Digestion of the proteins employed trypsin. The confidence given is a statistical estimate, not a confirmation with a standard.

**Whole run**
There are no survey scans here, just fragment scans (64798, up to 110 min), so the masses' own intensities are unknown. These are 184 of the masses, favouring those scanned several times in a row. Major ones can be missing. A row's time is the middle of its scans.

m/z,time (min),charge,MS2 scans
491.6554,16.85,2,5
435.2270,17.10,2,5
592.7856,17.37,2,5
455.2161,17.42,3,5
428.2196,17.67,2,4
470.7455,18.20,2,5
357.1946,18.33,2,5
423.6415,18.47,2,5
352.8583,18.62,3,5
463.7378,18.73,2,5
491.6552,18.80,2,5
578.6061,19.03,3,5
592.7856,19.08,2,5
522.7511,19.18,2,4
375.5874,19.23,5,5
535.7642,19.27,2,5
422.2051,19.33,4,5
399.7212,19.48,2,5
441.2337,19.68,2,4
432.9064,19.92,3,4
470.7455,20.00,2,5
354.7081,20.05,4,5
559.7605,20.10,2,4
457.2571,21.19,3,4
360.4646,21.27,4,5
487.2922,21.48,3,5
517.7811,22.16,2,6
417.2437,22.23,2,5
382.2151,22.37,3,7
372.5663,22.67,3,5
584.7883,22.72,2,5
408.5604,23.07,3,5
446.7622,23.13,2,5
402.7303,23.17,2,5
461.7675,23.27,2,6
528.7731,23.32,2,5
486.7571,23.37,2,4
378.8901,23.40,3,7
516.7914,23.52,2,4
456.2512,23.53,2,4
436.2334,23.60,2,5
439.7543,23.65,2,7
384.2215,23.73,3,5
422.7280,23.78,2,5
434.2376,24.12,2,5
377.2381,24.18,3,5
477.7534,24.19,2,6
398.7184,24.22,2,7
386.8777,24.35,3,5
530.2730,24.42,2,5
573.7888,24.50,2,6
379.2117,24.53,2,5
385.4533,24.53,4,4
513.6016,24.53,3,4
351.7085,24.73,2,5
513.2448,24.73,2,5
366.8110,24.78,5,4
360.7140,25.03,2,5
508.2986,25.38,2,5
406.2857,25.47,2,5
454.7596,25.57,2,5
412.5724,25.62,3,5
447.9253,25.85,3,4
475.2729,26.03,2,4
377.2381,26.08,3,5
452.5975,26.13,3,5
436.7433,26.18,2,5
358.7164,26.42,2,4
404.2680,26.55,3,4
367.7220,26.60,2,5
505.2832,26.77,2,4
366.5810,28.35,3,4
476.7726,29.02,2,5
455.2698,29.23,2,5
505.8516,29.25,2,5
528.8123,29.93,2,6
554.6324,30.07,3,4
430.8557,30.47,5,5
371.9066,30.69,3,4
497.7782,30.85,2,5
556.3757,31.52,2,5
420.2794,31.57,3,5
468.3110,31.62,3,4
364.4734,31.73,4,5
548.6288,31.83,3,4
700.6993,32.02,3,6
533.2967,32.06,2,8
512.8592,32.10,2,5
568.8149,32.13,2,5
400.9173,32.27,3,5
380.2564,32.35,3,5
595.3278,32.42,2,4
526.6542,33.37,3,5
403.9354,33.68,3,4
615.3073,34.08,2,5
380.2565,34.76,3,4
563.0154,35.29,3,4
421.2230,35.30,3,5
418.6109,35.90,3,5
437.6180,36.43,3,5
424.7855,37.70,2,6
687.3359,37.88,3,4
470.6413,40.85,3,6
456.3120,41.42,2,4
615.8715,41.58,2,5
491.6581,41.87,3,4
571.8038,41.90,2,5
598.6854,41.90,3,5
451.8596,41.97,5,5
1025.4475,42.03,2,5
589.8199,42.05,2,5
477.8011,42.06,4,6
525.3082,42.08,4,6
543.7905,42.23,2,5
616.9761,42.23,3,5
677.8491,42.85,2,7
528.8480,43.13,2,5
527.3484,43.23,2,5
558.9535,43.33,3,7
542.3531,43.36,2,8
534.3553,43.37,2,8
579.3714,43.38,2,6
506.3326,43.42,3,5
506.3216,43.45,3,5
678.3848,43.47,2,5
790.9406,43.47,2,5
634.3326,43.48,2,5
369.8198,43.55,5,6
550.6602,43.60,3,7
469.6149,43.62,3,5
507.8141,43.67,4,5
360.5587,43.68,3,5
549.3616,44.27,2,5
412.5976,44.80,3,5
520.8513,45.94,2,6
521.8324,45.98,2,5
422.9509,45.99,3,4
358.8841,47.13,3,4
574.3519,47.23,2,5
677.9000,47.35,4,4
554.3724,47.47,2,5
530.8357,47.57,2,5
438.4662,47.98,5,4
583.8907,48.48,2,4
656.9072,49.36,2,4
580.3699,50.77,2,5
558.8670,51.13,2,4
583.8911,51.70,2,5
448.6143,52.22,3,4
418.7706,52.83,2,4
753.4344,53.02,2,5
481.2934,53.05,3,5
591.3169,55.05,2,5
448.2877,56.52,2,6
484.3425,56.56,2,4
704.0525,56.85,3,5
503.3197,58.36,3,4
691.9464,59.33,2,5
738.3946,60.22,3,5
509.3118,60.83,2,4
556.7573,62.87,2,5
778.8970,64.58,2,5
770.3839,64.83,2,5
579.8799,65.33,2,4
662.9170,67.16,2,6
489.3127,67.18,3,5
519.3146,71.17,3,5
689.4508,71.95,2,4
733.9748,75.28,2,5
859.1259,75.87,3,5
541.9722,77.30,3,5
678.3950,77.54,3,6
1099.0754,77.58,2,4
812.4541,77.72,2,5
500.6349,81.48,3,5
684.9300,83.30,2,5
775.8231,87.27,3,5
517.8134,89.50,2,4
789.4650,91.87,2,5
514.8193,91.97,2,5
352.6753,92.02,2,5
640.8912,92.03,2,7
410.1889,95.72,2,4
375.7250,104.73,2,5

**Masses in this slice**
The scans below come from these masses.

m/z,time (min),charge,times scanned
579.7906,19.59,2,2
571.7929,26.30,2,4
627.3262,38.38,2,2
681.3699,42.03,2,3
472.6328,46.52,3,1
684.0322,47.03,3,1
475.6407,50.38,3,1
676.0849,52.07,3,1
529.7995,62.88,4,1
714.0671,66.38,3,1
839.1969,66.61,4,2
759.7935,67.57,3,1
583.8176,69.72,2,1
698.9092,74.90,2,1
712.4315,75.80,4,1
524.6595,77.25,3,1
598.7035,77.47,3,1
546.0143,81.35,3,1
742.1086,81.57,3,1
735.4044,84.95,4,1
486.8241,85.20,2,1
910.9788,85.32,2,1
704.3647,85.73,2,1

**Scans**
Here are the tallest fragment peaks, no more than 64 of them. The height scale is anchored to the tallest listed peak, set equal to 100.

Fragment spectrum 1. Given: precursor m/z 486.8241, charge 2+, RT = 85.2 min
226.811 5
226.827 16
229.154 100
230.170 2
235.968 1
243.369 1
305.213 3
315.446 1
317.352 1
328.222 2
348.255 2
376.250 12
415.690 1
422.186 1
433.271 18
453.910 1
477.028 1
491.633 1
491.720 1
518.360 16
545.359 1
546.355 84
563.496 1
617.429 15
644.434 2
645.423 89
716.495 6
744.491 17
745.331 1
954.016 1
Candidate: [TMTpro]-AGLVVPL (fairly confident, 95%)
Ions assigned: 229.15 -> y2, 305.21 -> whole tag, 328.22 -> y3, 348.26 -> a1, 376.25 -> b1, 433.27 -> b2, 518.36 -> a3, 546.36 -> b3, 617.43 -> a4, 645.42 -> b4, 716.50 -> a5, 744.49 -> b5

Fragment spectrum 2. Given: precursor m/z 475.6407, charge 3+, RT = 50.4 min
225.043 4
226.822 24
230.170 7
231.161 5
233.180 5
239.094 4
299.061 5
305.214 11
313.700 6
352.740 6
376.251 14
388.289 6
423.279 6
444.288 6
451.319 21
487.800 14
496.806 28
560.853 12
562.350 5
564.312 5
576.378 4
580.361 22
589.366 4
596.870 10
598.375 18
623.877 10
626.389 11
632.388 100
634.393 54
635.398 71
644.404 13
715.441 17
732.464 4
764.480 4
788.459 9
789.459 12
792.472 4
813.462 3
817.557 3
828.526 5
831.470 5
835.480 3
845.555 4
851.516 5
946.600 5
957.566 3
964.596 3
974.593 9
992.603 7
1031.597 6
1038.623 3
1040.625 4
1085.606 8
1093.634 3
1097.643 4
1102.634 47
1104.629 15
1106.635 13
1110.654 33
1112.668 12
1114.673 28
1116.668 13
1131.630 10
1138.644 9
Candidate: [TMTpro]-RLSALEK[TMTpro] (leaning, 65%); [TMTpro]-RISALEK[TMTpro] (doubtful, 35%)
Ions assigned for the leading candidate: 231.16 -> b1^2, 305.21 -> whole tag, 423.28 -> b5^2, 451.32 -> y1, 487.80 -> b6^2, 562.35 -> y2-H2O, 580.36 -> y2, 644.40 -> b3-NH3, 715.44 -> b4-NH3, 732.46 -> b4, 764.48 -> y4, 817.56 -> a5, 828.53 -> b5-NH3, 845.56 -> b5, 851.52 -> y5, 946.60 -> a6, 957.57 -> b6-NH3, 964.60 -> y6, 974.59 -> b6

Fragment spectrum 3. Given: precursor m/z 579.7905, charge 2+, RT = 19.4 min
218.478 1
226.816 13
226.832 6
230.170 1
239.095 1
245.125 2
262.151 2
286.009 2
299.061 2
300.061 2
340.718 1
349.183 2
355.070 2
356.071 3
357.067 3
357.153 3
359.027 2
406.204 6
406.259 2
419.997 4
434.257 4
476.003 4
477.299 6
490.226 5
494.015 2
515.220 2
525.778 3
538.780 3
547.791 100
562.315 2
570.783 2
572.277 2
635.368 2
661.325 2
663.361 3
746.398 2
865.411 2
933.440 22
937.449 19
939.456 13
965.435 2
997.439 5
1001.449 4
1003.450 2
Candidate: [TMTpro]-EQTM[Oxidation]SSR (fairly confident, 90%)
Ions assigned: 245.13 -> y2-NH3, 262.15 -> y2, 349.18 -> y3, 406.26 -> a1, 434.26 -> b1, 547.79 -> parent-CH4SO^2, 562.32 -> b2, 570.78 -> parent-H2O^2, 635.37 -> a3, 661.33 -> y6-CH4SO, 663.36 -> b3, 746.40 -> b4-CH4SO

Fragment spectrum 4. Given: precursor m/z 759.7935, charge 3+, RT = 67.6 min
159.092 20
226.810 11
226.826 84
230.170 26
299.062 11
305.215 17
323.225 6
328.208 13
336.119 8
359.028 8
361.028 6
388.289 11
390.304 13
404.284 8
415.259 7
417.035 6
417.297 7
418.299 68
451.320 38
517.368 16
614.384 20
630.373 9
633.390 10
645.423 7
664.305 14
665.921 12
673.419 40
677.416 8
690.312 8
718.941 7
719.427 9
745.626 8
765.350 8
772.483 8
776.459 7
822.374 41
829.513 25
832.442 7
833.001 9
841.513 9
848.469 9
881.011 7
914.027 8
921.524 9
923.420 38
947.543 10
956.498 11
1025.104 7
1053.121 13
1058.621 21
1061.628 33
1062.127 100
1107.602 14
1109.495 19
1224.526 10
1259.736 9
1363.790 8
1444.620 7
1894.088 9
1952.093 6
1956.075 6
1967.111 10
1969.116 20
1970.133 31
Candidate: [TMTpro]-LVSDEVGK[TMTpro]NLYK[TMTpro] (confident, 99%)
Ions assigned: 305.22 -> whole tag, 390.30 -> a1, 418.30 -> b1, 451.32 -> y1, 517.37 -> b2, 614.38 -> y2, 665.92 -> y6^2, 718.94 -> b8^2, 719.43 -> b4, 841.51 -> y4, 848.47 -> b5, 881.01 -> y10^2, 914.03 -> b11^2, 947.54 -> b6

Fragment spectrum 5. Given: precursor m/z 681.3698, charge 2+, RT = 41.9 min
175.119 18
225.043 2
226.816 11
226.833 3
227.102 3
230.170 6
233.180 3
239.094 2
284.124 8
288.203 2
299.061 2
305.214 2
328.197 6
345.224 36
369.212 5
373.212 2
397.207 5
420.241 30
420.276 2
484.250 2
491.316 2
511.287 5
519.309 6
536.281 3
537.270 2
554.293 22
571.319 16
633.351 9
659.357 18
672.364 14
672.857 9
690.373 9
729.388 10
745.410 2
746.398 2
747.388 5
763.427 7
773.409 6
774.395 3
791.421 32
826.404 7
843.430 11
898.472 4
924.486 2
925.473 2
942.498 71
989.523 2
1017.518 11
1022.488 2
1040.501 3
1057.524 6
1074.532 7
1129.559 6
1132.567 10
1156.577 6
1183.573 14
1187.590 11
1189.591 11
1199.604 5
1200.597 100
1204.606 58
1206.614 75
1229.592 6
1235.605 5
Candidate: [TMTpro]-DVNGTPEGLR (confident, 99%)
Ions assigned: 175.12 -> y1, 227.10 -> internal PE, 284.12 -> internal PEG, 288.20 -> y2, 305.21 -> whole tag, 328.20 -> y3-NH3, 345.22 -> y3, 397.21 -> internal PEGL, 420.24 -> b1, 491.32 -> a2, 519.31 -> b2, 554.29 -> y5-NH3, 571.32 -> y5, 633.35 -> b3, 672.36 -> y6, 672.86 -> parent-NH3^2, 690.37 -> b4, 729.39 -> y7, 763.43 -> a5, 773.41 -> b5-H2O, 774.40 -> b5-NH3, 791.42 -> b5, 826.40 -> y8-NH3, 843.43 -> y8, 924.49 -> y9-H2O, 925.47 -> y9-NH3, 942.50 -> y9, 989.52 -> a7, 1017.52 -> b7, 1074.53 -> b8

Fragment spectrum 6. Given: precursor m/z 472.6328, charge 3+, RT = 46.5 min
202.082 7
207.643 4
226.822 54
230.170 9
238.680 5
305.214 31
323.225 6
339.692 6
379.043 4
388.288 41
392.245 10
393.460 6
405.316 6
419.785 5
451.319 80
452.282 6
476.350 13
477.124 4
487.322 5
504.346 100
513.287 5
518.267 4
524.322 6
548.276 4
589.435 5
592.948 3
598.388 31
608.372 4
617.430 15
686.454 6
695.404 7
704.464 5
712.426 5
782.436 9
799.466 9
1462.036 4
Candidate: K[TMTpro]AISNFK[TMTpro] (tentative, 55%); [TMTpro]-KAISNFK[TMTpro] (doubtful, 35%)
Ions assigned for the leading candidate: 202.08 -> internal SN, 305.21 -> whole tag, 405.32 -> a1, 451.32 -> y1, 476.35 -> a2, 487.32 -> b2-NH3, 504.35 -> b2, 589.44 -> a3, 598.39 -> y2, 617.43 -> b3, 686.45 -> b4-H2O, 695.40 -> y3-NH3, 704.46 -> b4, 712.43 -> y3, 782.44 -> y4-NH3, 799.47 -> y4

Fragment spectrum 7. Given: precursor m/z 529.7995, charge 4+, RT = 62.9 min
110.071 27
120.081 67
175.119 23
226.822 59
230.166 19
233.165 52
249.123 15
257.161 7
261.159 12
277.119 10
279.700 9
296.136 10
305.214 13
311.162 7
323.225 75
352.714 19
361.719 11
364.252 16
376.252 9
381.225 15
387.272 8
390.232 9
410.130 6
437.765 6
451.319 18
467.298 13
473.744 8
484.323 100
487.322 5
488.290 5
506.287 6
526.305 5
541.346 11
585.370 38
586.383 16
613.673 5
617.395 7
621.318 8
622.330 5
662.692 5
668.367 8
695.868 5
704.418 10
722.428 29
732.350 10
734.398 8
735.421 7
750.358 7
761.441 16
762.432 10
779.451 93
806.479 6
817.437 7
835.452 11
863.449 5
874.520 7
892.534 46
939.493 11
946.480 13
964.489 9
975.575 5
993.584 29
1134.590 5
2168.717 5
Candidate: [TMTpro]-IFEDNSLTIGHTPLVR (confident, 99%)
Ions assigned: 110.07 -> immonium H, 120.08 -> immonium F, 175.12 -> y1, 249.12 -> internal FE-CO, 257.16 -> y2-NH3, 277.12 -> internal FE, 296.14 -> internal GHT, 305.21 -> whole tag, 352.71 -> y6-H2O^2, 361.72 -> y6^2, 381.23 -> y7-H2O^2, 387.27 -> y3, 390.23 -> y7^2, 437.77 -> y8-H2O^2, 467.30 -> y4-NH3, 484.32 -> y4, 488.29 -> y9-H2O^2, 585.37 -> y5, 704.42 -> y6-H2O, 722.43 -> y6, 761.44 -> y7-H2O, 762.43 -> y7-NH3, 779.45 -> y7, 874.52 -> y8-H2O, 892.53 -> y8, 975.58 -> y9-H2O, 993.58 -> y9

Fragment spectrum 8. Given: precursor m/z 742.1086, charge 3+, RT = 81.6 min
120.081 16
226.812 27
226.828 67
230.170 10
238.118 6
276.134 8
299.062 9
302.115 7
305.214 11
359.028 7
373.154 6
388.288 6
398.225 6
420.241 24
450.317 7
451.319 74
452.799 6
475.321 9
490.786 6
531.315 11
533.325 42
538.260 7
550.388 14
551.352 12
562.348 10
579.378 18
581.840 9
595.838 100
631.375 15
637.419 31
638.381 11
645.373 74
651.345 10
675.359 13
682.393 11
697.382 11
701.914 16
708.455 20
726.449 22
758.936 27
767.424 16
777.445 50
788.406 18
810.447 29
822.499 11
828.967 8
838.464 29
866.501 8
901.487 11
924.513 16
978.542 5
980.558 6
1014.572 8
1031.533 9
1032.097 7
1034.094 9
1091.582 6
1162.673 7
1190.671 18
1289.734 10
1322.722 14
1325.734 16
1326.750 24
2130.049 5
Candidate: [TMTpro]-RGVTTIEEVLNASVK[TMTpro] (confident, 99%)
Ions assigned: 305.21 -> whole tag, 451.32 -> y1, 531.32 -> b7^2, 550.39 -> y2, 595.84 -> b8^2, 637.42 -> y3, 645.37 -> b9^2, 701.91 -> b10^2, 708.46 -> y4, 758.94 -> b11^2, 822.50 -> y5, 828.97 -> b13-H2O^2, 1162.67 -> a8, 1190.67 -> b8, 1289.73 -> b9

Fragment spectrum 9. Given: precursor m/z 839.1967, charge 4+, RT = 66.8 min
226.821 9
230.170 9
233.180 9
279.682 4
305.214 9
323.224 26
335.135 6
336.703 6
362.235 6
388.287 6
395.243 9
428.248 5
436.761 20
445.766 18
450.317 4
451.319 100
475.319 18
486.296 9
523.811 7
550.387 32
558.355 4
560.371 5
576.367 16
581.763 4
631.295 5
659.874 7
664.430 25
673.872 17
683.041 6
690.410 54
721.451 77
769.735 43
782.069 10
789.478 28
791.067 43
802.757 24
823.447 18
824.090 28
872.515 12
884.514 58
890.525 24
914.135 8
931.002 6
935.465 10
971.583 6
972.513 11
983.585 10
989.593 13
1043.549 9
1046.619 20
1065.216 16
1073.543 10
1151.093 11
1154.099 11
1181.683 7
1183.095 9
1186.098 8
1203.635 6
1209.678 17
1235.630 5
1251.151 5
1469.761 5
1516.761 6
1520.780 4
Candidate: unknown

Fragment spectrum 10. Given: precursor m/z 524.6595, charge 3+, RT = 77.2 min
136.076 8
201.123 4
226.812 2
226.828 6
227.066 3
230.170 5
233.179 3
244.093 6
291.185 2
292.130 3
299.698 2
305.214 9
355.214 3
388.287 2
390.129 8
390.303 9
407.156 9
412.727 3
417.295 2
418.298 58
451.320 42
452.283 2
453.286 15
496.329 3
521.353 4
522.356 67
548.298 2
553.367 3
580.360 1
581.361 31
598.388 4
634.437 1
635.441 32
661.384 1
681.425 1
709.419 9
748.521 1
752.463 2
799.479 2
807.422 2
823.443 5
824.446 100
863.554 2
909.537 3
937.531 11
Candidate: [TMTpro]-IYQDILAK[TMTpro] (confident, 99%)
Ions assigned: 136.08 -> immonium Y, 244.09 -> internal QD, 292.13 -> internal YQ, 305.21 -> whole tag, 390.30 -> a1, 407.16 -> internal YQD, 418.30 -> b1, 451.32 -> y1, 522.36 -> y2, 553.37 -> a2, 581.36 -> b2, 635.44 -> y3, 681.43 -> a3, 709.42 -> b3, 748.52 -> y4, 807.42 -> b4-NH3, 824.45 -> b4, 863.55 -> y5, 909.54 -> a5, 937.53 -> b5

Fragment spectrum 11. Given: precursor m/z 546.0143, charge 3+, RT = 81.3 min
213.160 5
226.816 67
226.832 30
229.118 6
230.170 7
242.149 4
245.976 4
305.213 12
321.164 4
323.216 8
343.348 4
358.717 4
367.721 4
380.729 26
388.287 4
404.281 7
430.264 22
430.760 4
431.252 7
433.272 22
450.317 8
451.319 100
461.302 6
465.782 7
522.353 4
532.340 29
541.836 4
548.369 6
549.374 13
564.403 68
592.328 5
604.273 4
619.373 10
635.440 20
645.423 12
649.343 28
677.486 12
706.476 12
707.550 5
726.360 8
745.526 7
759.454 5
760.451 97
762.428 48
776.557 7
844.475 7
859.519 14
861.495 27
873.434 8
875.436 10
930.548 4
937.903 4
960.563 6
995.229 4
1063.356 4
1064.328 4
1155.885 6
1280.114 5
Candidate: [TMTpro]-QVLDVAAALK[TMTpro] (confident, 99%)
Ions assigned: 213.16 -> internal VL, 229.12 -> internal LD, 242.15 -> internal VAA, 305.21 -> whole tag, 433.27 -> b1, 451.32 -> y1, 532.34 -> b2, 564.40 -> y2, 635.44 -> y3, 645.42 -> b3, 706.48 -> y4, 760.45 -> b4, 859.52 -> b5, 930.55 -> b6

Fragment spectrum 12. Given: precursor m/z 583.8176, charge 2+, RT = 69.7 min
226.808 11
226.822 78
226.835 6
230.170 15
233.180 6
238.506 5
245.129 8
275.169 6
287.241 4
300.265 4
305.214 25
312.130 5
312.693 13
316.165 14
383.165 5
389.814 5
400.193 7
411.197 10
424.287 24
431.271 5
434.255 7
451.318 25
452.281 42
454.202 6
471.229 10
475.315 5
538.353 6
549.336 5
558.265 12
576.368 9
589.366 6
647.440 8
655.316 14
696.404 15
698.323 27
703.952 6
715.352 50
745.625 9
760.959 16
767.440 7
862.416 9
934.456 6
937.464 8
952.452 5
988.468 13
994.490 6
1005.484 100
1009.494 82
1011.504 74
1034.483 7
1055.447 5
Candidate: [TMTpro]-FPFAAN[Ammonia-loss]GR (tentative, 60%); anything else (tentative, 40%)
Ions assigned: 305.21 -> whole tag, 312.13 -> y3-NH3, 316.17 -> internal PFA, 383.17 -> y4-NH3, 400.19 -> y4, 424.29 -> a1, 452.28 -> b1, 454.20 -> y5-NH3, 471.23 -> y5, 549.34 -> b2, 696.40 -> b3, 698.32 -> y7-NH3, 715.35 -> y7, 767.44 -> b4

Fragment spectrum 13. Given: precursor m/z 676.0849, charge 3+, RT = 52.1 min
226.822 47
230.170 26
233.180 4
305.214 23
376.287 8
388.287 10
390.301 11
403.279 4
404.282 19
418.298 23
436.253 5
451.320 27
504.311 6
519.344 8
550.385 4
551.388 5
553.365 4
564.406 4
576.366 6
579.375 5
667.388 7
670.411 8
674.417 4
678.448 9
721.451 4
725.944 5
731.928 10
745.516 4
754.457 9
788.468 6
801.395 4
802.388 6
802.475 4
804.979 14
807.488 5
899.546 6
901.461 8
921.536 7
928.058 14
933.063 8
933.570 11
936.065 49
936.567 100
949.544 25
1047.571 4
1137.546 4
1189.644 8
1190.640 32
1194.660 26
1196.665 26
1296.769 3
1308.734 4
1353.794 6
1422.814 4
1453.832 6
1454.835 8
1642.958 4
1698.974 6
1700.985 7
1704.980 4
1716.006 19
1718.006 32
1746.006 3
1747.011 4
Candidate: [TMTpro]-ITGPK[TMTpro]NENIK[TMTpro] (confident, 99%)
Ions assigned: 305.21 -> whole tag, 390.30 -> a1, 418.30 -> b1, 451.32 -> y1, 519.34 -> b2, 553.37 -> b5^2, 564.41 -> y2, 576.37 -> b3, 670.41 -> parent-NH3^3, 678.45 -> y3, 725.94 -> y7^2, 731.93 -> b8^2, 754.46 -> y8^2, 788.47 -> b9^2, 804.98 -> y9^2, 807.49 -> y4, 921.54 -> y5

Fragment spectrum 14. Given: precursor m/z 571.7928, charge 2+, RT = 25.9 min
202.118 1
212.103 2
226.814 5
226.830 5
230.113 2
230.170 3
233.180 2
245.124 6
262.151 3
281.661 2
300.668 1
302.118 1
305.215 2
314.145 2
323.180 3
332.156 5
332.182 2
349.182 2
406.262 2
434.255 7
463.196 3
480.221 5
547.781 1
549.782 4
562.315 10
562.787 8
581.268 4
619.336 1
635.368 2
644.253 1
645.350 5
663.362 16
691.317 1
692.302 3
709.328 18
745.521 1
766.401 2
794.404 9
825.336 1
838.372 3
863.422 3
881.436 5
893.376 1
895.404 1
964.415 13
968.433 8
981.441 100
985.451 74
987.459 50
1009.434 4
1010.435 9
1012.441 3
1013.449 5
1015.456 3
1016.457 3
Against scan 3, this peptide measures about 16.00 Da lighter. The peaks in common include scan 3's b1, b2, b3, y2 and y3.
Candidate: [TMTpro]-EQTMSSR (confident, 99%)
Ions assigned: 245.12 -> y2-NH3, 262.15 -> y2, 305.22 -> whole tag, 332.16 -> y3-NH3, 349.18 -> y3, 406.26 -> a1, 434.26 -> b1, 463.20 -> y4-NH3, 480.22 -> y4, 562.32 -> b2, 562.79 -> parent-H2O^2, 581.27 -> y5, 635.37 -> a3, 645.35 -> b3-H2O, 663.36 -> b3, 691.32 -> y6-H2O, 692.30 -> y6-NH3, 709.33 -> y6, 794.40 -> b4, 863.42 -> b5-H2O, 881.44 -> b5

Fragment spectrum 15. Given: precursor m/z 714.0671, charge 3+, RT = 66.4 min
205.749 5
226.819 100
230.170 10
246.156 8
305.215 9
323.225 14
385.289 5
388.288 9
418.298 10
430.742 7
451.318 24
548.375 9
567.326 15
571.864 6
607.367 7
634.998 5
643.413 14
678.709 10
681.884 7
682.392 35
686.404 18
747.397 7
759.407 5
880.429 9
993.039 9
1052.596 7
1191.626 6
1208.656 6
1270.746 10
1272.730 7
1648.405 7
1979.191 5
Candidate: no reliable match

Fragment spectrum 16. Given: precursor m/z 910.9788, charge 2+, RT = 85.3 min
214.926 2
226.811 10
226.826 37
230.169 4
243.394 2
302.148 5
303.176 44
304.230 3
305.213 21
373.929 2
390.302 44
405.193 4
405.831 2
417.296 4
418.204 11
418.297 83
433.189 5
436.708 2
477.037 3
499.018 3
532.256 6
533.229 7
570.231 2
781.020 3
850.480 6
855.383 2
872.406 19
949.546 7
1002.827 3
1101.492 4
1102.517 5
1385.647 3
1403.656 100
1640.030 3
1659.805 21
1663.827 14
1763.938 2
Candidate: [TMTpro]-IPGFMVPLEDDQR (confident, 99%)
Ions assigned: 302.15 -> internal PGF, 303.18 -> y2, 305.21 -> whole tag, 390.30 -> a1, 418.20 -> y3, 418.30 -> b1, 433.19 -> internal PGFM, 436.71 -> y7^2, 532.26 -> internal PGFMV, 533.23 -> y4, 850.48 -> b5, 855.38 -> y7-NH3, 872.41 -> y7, 949.55 -> b6, 1102.52 -> y9, 1385.65 -> y12-H2O, 1403.66 -> y12

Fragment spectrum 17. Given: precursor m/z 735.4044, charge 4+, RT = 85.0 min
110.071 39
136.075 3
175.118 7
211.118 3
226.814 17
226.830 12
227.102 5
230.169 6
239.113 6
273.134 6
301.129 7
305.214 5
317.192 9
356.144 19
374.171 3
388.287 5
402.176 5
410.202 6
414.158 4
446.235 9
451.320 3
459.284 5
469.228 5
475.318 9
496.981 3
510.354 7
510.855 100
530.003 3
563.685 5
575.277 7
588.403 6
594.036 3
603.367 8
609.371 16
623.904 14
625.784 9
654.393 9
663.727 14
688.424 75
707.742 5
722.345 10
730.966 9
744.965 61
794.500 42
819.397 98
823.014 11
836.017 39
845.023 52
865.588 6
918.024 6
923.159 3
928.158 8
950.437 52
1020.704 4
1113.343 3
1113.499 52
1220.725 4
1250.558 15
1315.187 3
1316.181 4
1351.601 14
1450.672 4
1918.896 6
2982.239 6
Candidate: [TMTpro]-GLLK[TMTpro]PEEIVTHYMPFEEAAR (confident, 99%)
Ions assigned: 110.07 -> immonium H, 136.08 -> immonium Y, 175.12 -> y1, 211.12 -> internal TH-CO, 227.10 -> internal PE, 239.11 -> internal TH, 273.13 -> internal HY-CO, 301.13 -> internal HY, 305.21 -> whole tag, 317.19 -> y3, 356.14 -> internal PEE, 374.17 -> internal PFE, 402.18 -> internal THY, 410.20 -> y7^2, 446.24 -> y4, 469.23 -> internal PEEI, 475.32 -> b2, 510.86 -> b4^2, 575.28 -> y5, 588.40 -> b3, 609.37 -> b11^3, 623.90 -> b6^2, 625.78 -> y10^2, 663.73 -> b12^3, 688.42 -> b7^2, 722.35 -> y6, 744.97 -> b8^2, 794.50 -> b9^2, 819.40 -> y7, 836.02 -> b10-H2O^2, 845.02 -> b10^2, 950.44 -> y8, 1020.70 -> b4, 1113.50 -> y9, 1250.56 -> y10, 1351.60 -> y11, 1450.67 -> y12, 1918.90 -> y16

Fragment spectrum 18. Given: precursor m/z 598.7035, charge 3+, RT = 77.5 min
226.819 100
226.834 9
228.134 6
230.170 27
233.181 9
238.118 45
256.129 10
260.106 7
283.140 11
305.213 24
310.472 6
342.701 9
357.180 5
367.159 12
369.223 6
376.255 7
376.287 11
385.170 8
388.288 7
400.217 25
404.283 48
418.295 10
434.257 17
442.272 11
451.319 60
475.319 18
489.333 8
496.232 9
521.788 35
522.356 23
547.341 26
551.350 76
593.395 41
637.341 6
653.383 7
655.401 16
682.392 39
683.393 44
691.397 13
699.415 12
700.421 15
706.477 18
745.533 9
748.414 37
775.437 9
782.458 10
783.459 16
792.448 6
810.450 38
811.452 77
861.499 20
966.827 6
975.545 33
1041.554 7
Candidate: [TMTpro]-LADSGLNIIAAK[TMTpro] (confident, 99%)
Ions assigned: 305.21 -> whole tag, 418.30 -> b1, 451.32 -> y1, 489.33 -> b2, 522.36 -> y2, 593.40 -> y3, 653.38 -> y10^2, 691.40 -> b4, 706.48 -> y4, 748.41 -> b5, 861.50 -> b6, 975.55 -> b7

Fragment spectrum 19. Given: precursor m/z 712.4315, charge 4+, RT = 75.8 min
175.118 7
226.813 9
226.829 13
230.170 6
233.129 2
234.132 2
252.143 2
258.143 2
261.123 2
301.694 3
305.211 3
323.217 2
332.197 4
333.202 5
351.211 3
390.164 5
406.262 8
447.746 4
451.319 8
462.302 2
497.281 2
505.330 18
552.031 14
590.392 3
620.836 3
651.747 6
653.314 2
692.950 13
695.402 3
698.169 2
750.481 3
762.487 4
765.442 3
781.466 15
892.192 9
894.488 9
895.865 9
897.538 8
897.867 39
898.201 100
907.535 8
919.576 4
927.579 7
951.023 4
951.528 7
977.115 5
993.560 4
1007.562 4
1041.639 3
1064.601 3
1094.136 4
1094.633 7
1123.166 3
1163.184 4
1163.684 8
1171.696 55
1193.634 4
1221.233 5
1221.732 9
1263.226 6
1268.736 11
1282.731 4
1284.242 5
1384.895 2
Candidate: [TMTpro]-TVPYEVAEIRPQVGGIIIK[TMTpro]R (confident, 99%)
Ions assigned: 175.12 -> y1, 390.16 -> internal PYE, 406.26 -> b1, 462.30 -> y10^3, 505.33 -> b2, 552.03 -> y12^3, 590.39 -> y2-NH3, 651.75 -> y15^3, 692.95 -> y10^2, 762.49 -> y11-NH3^2, 765.44 -> b4, 781.47 -> y18^3, 894.49 -> b5, 927.58 -> y14^2, 951.02 -> b15^2, 951.53 -> b15^2+i, 977.12 -> y15^2, 993.56 -> b6, 1007.56 -> b16^2, 1041.64 -> y16^2, 1064.60 -> b7, 1123.17 -> y17^2, 1163.18 -> y18-NH3^2, 1163.68 -> y18-NH3^2+i, 1171.70 -> y18^2, 1193.63 -> b8, 1221.23 -> y19^2, 1221.73 -> y19^2+i, 1384.90 -> y10

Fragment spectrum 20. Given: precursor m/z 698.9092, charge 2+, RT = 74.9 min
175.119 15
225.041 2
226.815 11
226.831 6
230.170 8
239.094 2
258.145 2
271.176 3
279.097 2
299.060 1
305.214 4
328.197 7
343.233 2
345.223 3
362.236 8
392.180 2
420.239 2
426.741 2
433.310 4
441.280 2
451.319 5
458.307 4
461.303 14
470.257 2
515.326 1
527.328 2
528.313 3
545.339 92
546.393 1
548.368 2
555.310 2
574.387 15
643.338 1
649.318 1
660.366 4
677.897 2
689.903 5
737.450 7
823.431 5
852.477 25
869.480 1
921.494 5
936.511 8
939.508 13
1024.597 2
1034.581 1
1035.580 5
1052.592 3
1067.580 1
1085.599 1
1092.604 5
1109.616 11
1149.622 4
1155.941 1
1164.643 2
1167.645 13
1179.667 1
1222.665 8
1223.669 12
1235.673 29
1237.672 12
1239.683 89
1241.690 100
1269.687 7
Candidate: [TMTpro]-GVLYDSLGLR (confident, 99%)
Ions assigned: 175.12 -> y1, 258.15 -> internal SLG, 271.18 -> y2-NH3, 279.10 -> internal YD, 305.21 -> whole tag, 328.20 -> y3-NH3, 345.22 -> y3, 362.24 -> b1, 392.18 -> internal LYD, 433.31 -> a2, 441.28 -> y4-NH3, 458.31 -> y4, 461.30 -> b2, 527.33 -> y5-H2O, 528.31 -> y5-NH3, 545.34 -> y5, 546.39 -> a3, 574.39 -> b3, 643.34 -> y6-NH3, 660.37 -> y6, 689.90 -> parent-H2O^2, 737.45 -> b4, 823.43 -> y7, 852.48 -> b5, 921.49 -> b6-H2O, 936.51 -> y8, 939.51 -> b6, 1024.60 -> a7, 1034.58 -> b7-H2O, 1035.58 -> y9, 1052.59 -> b7, 1109.62 -> b8

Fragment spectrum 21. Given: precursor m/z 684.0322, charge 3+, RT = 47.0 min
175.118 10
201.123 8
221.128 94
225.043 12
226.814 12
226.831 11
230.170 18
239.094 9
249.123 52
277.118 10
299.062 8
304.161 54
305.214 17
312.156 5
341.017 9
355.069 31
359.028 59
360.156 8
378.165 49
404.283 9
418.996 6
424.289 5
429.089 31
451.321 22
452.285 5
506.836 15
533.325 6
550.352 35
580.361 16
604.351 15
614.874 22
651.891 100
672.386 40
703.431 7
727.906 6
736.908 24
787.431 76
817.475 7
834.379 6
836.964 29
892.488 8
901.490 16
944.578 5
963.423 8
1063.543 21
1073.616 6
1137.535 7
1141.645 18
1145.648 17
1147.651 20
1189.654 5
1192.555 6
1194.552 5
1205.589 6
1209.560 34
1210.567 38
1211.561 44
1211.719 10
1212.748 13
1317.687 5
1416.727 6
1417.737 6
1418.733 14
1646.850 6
Candidate: TFEVTEDESK[TMTpro]EK[TMTpro] (confident, 99%)
Ions assigned: 201.12 -> internal VT, 221.13 -> a2, 249.12 -> b2, 277.12 -> internal FE, 305.21 -> whole tag, 360.16 -> b3-H2O, 378.17 -> b3, 451.32 -> y1, 506.84 -> y3^2, 550.35 -> y4^2, 580.36 -> y2, 614.87 -> y5^2, 672.39 -> y6^2, 727.91 -> y7-H2O^2, 736.91 -> y7^2, 787.43 -> y8^2, 836.96 -> y9^2, 892.49 -> y10-H2O^2, 901.49 -> y10^2, 1211.72 -> y5-NH3

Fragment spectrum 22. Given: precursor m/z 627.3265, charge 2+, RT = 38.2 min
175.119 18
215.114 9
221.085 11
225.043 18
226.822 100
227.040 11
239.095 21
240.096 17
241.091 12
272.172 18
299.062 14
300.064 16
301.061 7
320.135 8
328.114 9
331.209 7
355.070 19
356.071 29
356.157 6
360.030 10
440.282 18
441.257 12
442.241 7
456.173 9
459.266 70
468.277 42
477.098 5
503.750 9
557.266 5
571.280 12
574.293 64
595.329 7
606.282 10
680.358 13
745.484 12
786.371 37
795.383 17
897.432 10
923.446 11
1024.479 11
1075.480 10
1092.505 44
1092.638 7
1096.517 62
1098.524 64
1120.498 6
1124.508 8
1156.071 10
Candidate: [TMTpro]-YPN[Deamidated]DQVGR (confident, 99%)
Ions assigned: 175.12 -> y1, 215.11 -> y2-NH3, 328.11 -> internal PN[Deamidated]D, 331.21 -> y3, 440.28 -> a1, 441.26 -> y4-H2O, 442.24 -> y4-NH3, 456.17 -> internal PN[Deamidated]DQ, 459.27 -> y4, 468.28 -> b1, 557.27 -> y5-NH3, 574.29 -> y5, 680.36 -> b3, 786.37 -> y7, 795.38 -> b4, 923.45 -> b5

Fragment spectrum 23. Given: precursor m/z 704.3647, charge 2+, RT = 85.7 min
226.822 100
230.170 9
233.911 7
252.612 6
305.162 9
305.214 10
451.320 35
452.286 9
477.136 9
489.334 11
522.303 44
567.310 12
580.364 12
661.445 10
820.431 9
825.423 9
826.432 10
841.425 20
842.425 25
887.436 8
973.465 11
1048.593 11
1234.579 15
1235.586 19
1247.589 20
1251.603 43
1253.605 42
Candidate: [TMTpro]-FDFGDSLFR (confident, 98%)
Ions assigned: 305.16 -> y2-NH3, 305.21 -> whole tag, 452.29 -> b1, 522.30 -> y4, 567.31 -> b2, 841.43 -> y7, 973.47 -> b6

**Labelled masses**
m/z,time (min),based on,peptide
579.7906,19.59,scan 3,[TMTpro]-EQTM[Oxidation]SSR
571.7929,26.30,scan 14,[TMTpro]-EQTMSSR
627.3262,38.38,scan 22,[TMTpro]-YPN[Deamidated]DQVGR
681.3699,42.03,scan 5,[TMTpro]-DVNGTPEGLR
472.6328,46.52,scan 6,K[TMTpro]AISNFK[TMTpro] (site uncertain)
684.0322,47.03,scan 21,TFEVTEDESK[TMTpro]EK[TMTpro]
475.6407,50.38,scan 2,[TMTpro]-RLSALEK[TMTpro] (I or L uncertain)
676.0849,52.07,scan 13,[TMTpro]-ITGPK[TMTpro]NENIK[TMTpro]
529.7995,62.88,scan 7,[TMTpro]-IFEDNSLTIGHTPLVR
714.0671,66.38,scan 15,not assigned
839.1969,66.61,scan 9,not assigned
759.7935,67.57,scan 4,[TMTpro]-LVSDEVGK[TMTpro]NLYK[TMTpro]
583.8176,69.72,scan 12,[TMTpro]-FPFAAN[Ammonia-loss]GR (uncertain)
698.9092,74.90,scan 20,[TMTpro]-GVLYDSLGLR
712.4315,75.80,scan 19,[TMTpro]-TVPYEVAEIRPQVGGIIIK[TMTpro]R
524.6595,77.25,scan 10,[TMTpro]-IYQDILAK[TMTpro]
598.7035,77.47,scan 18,[TMTpro]-LADSGLNIIAAK[TMTpro]
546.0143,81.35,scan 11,[TMTpro]-QVLDVAAALK[TMTpro]
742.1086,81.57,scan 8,[TMTpro]-RGVTTIEEVLNASVK[TMTpro]
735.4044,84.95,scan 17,[TMTpro]-GLLK[TMTpro]PEEIVTHYMPFEEAAR
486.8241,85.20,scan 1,[TMTpro]-AGLVVPL
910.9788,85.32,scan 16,[TMTpro]-IPGFMVPLEDDQR
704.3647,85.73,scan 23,[TMTpro]-FDFGDSLFR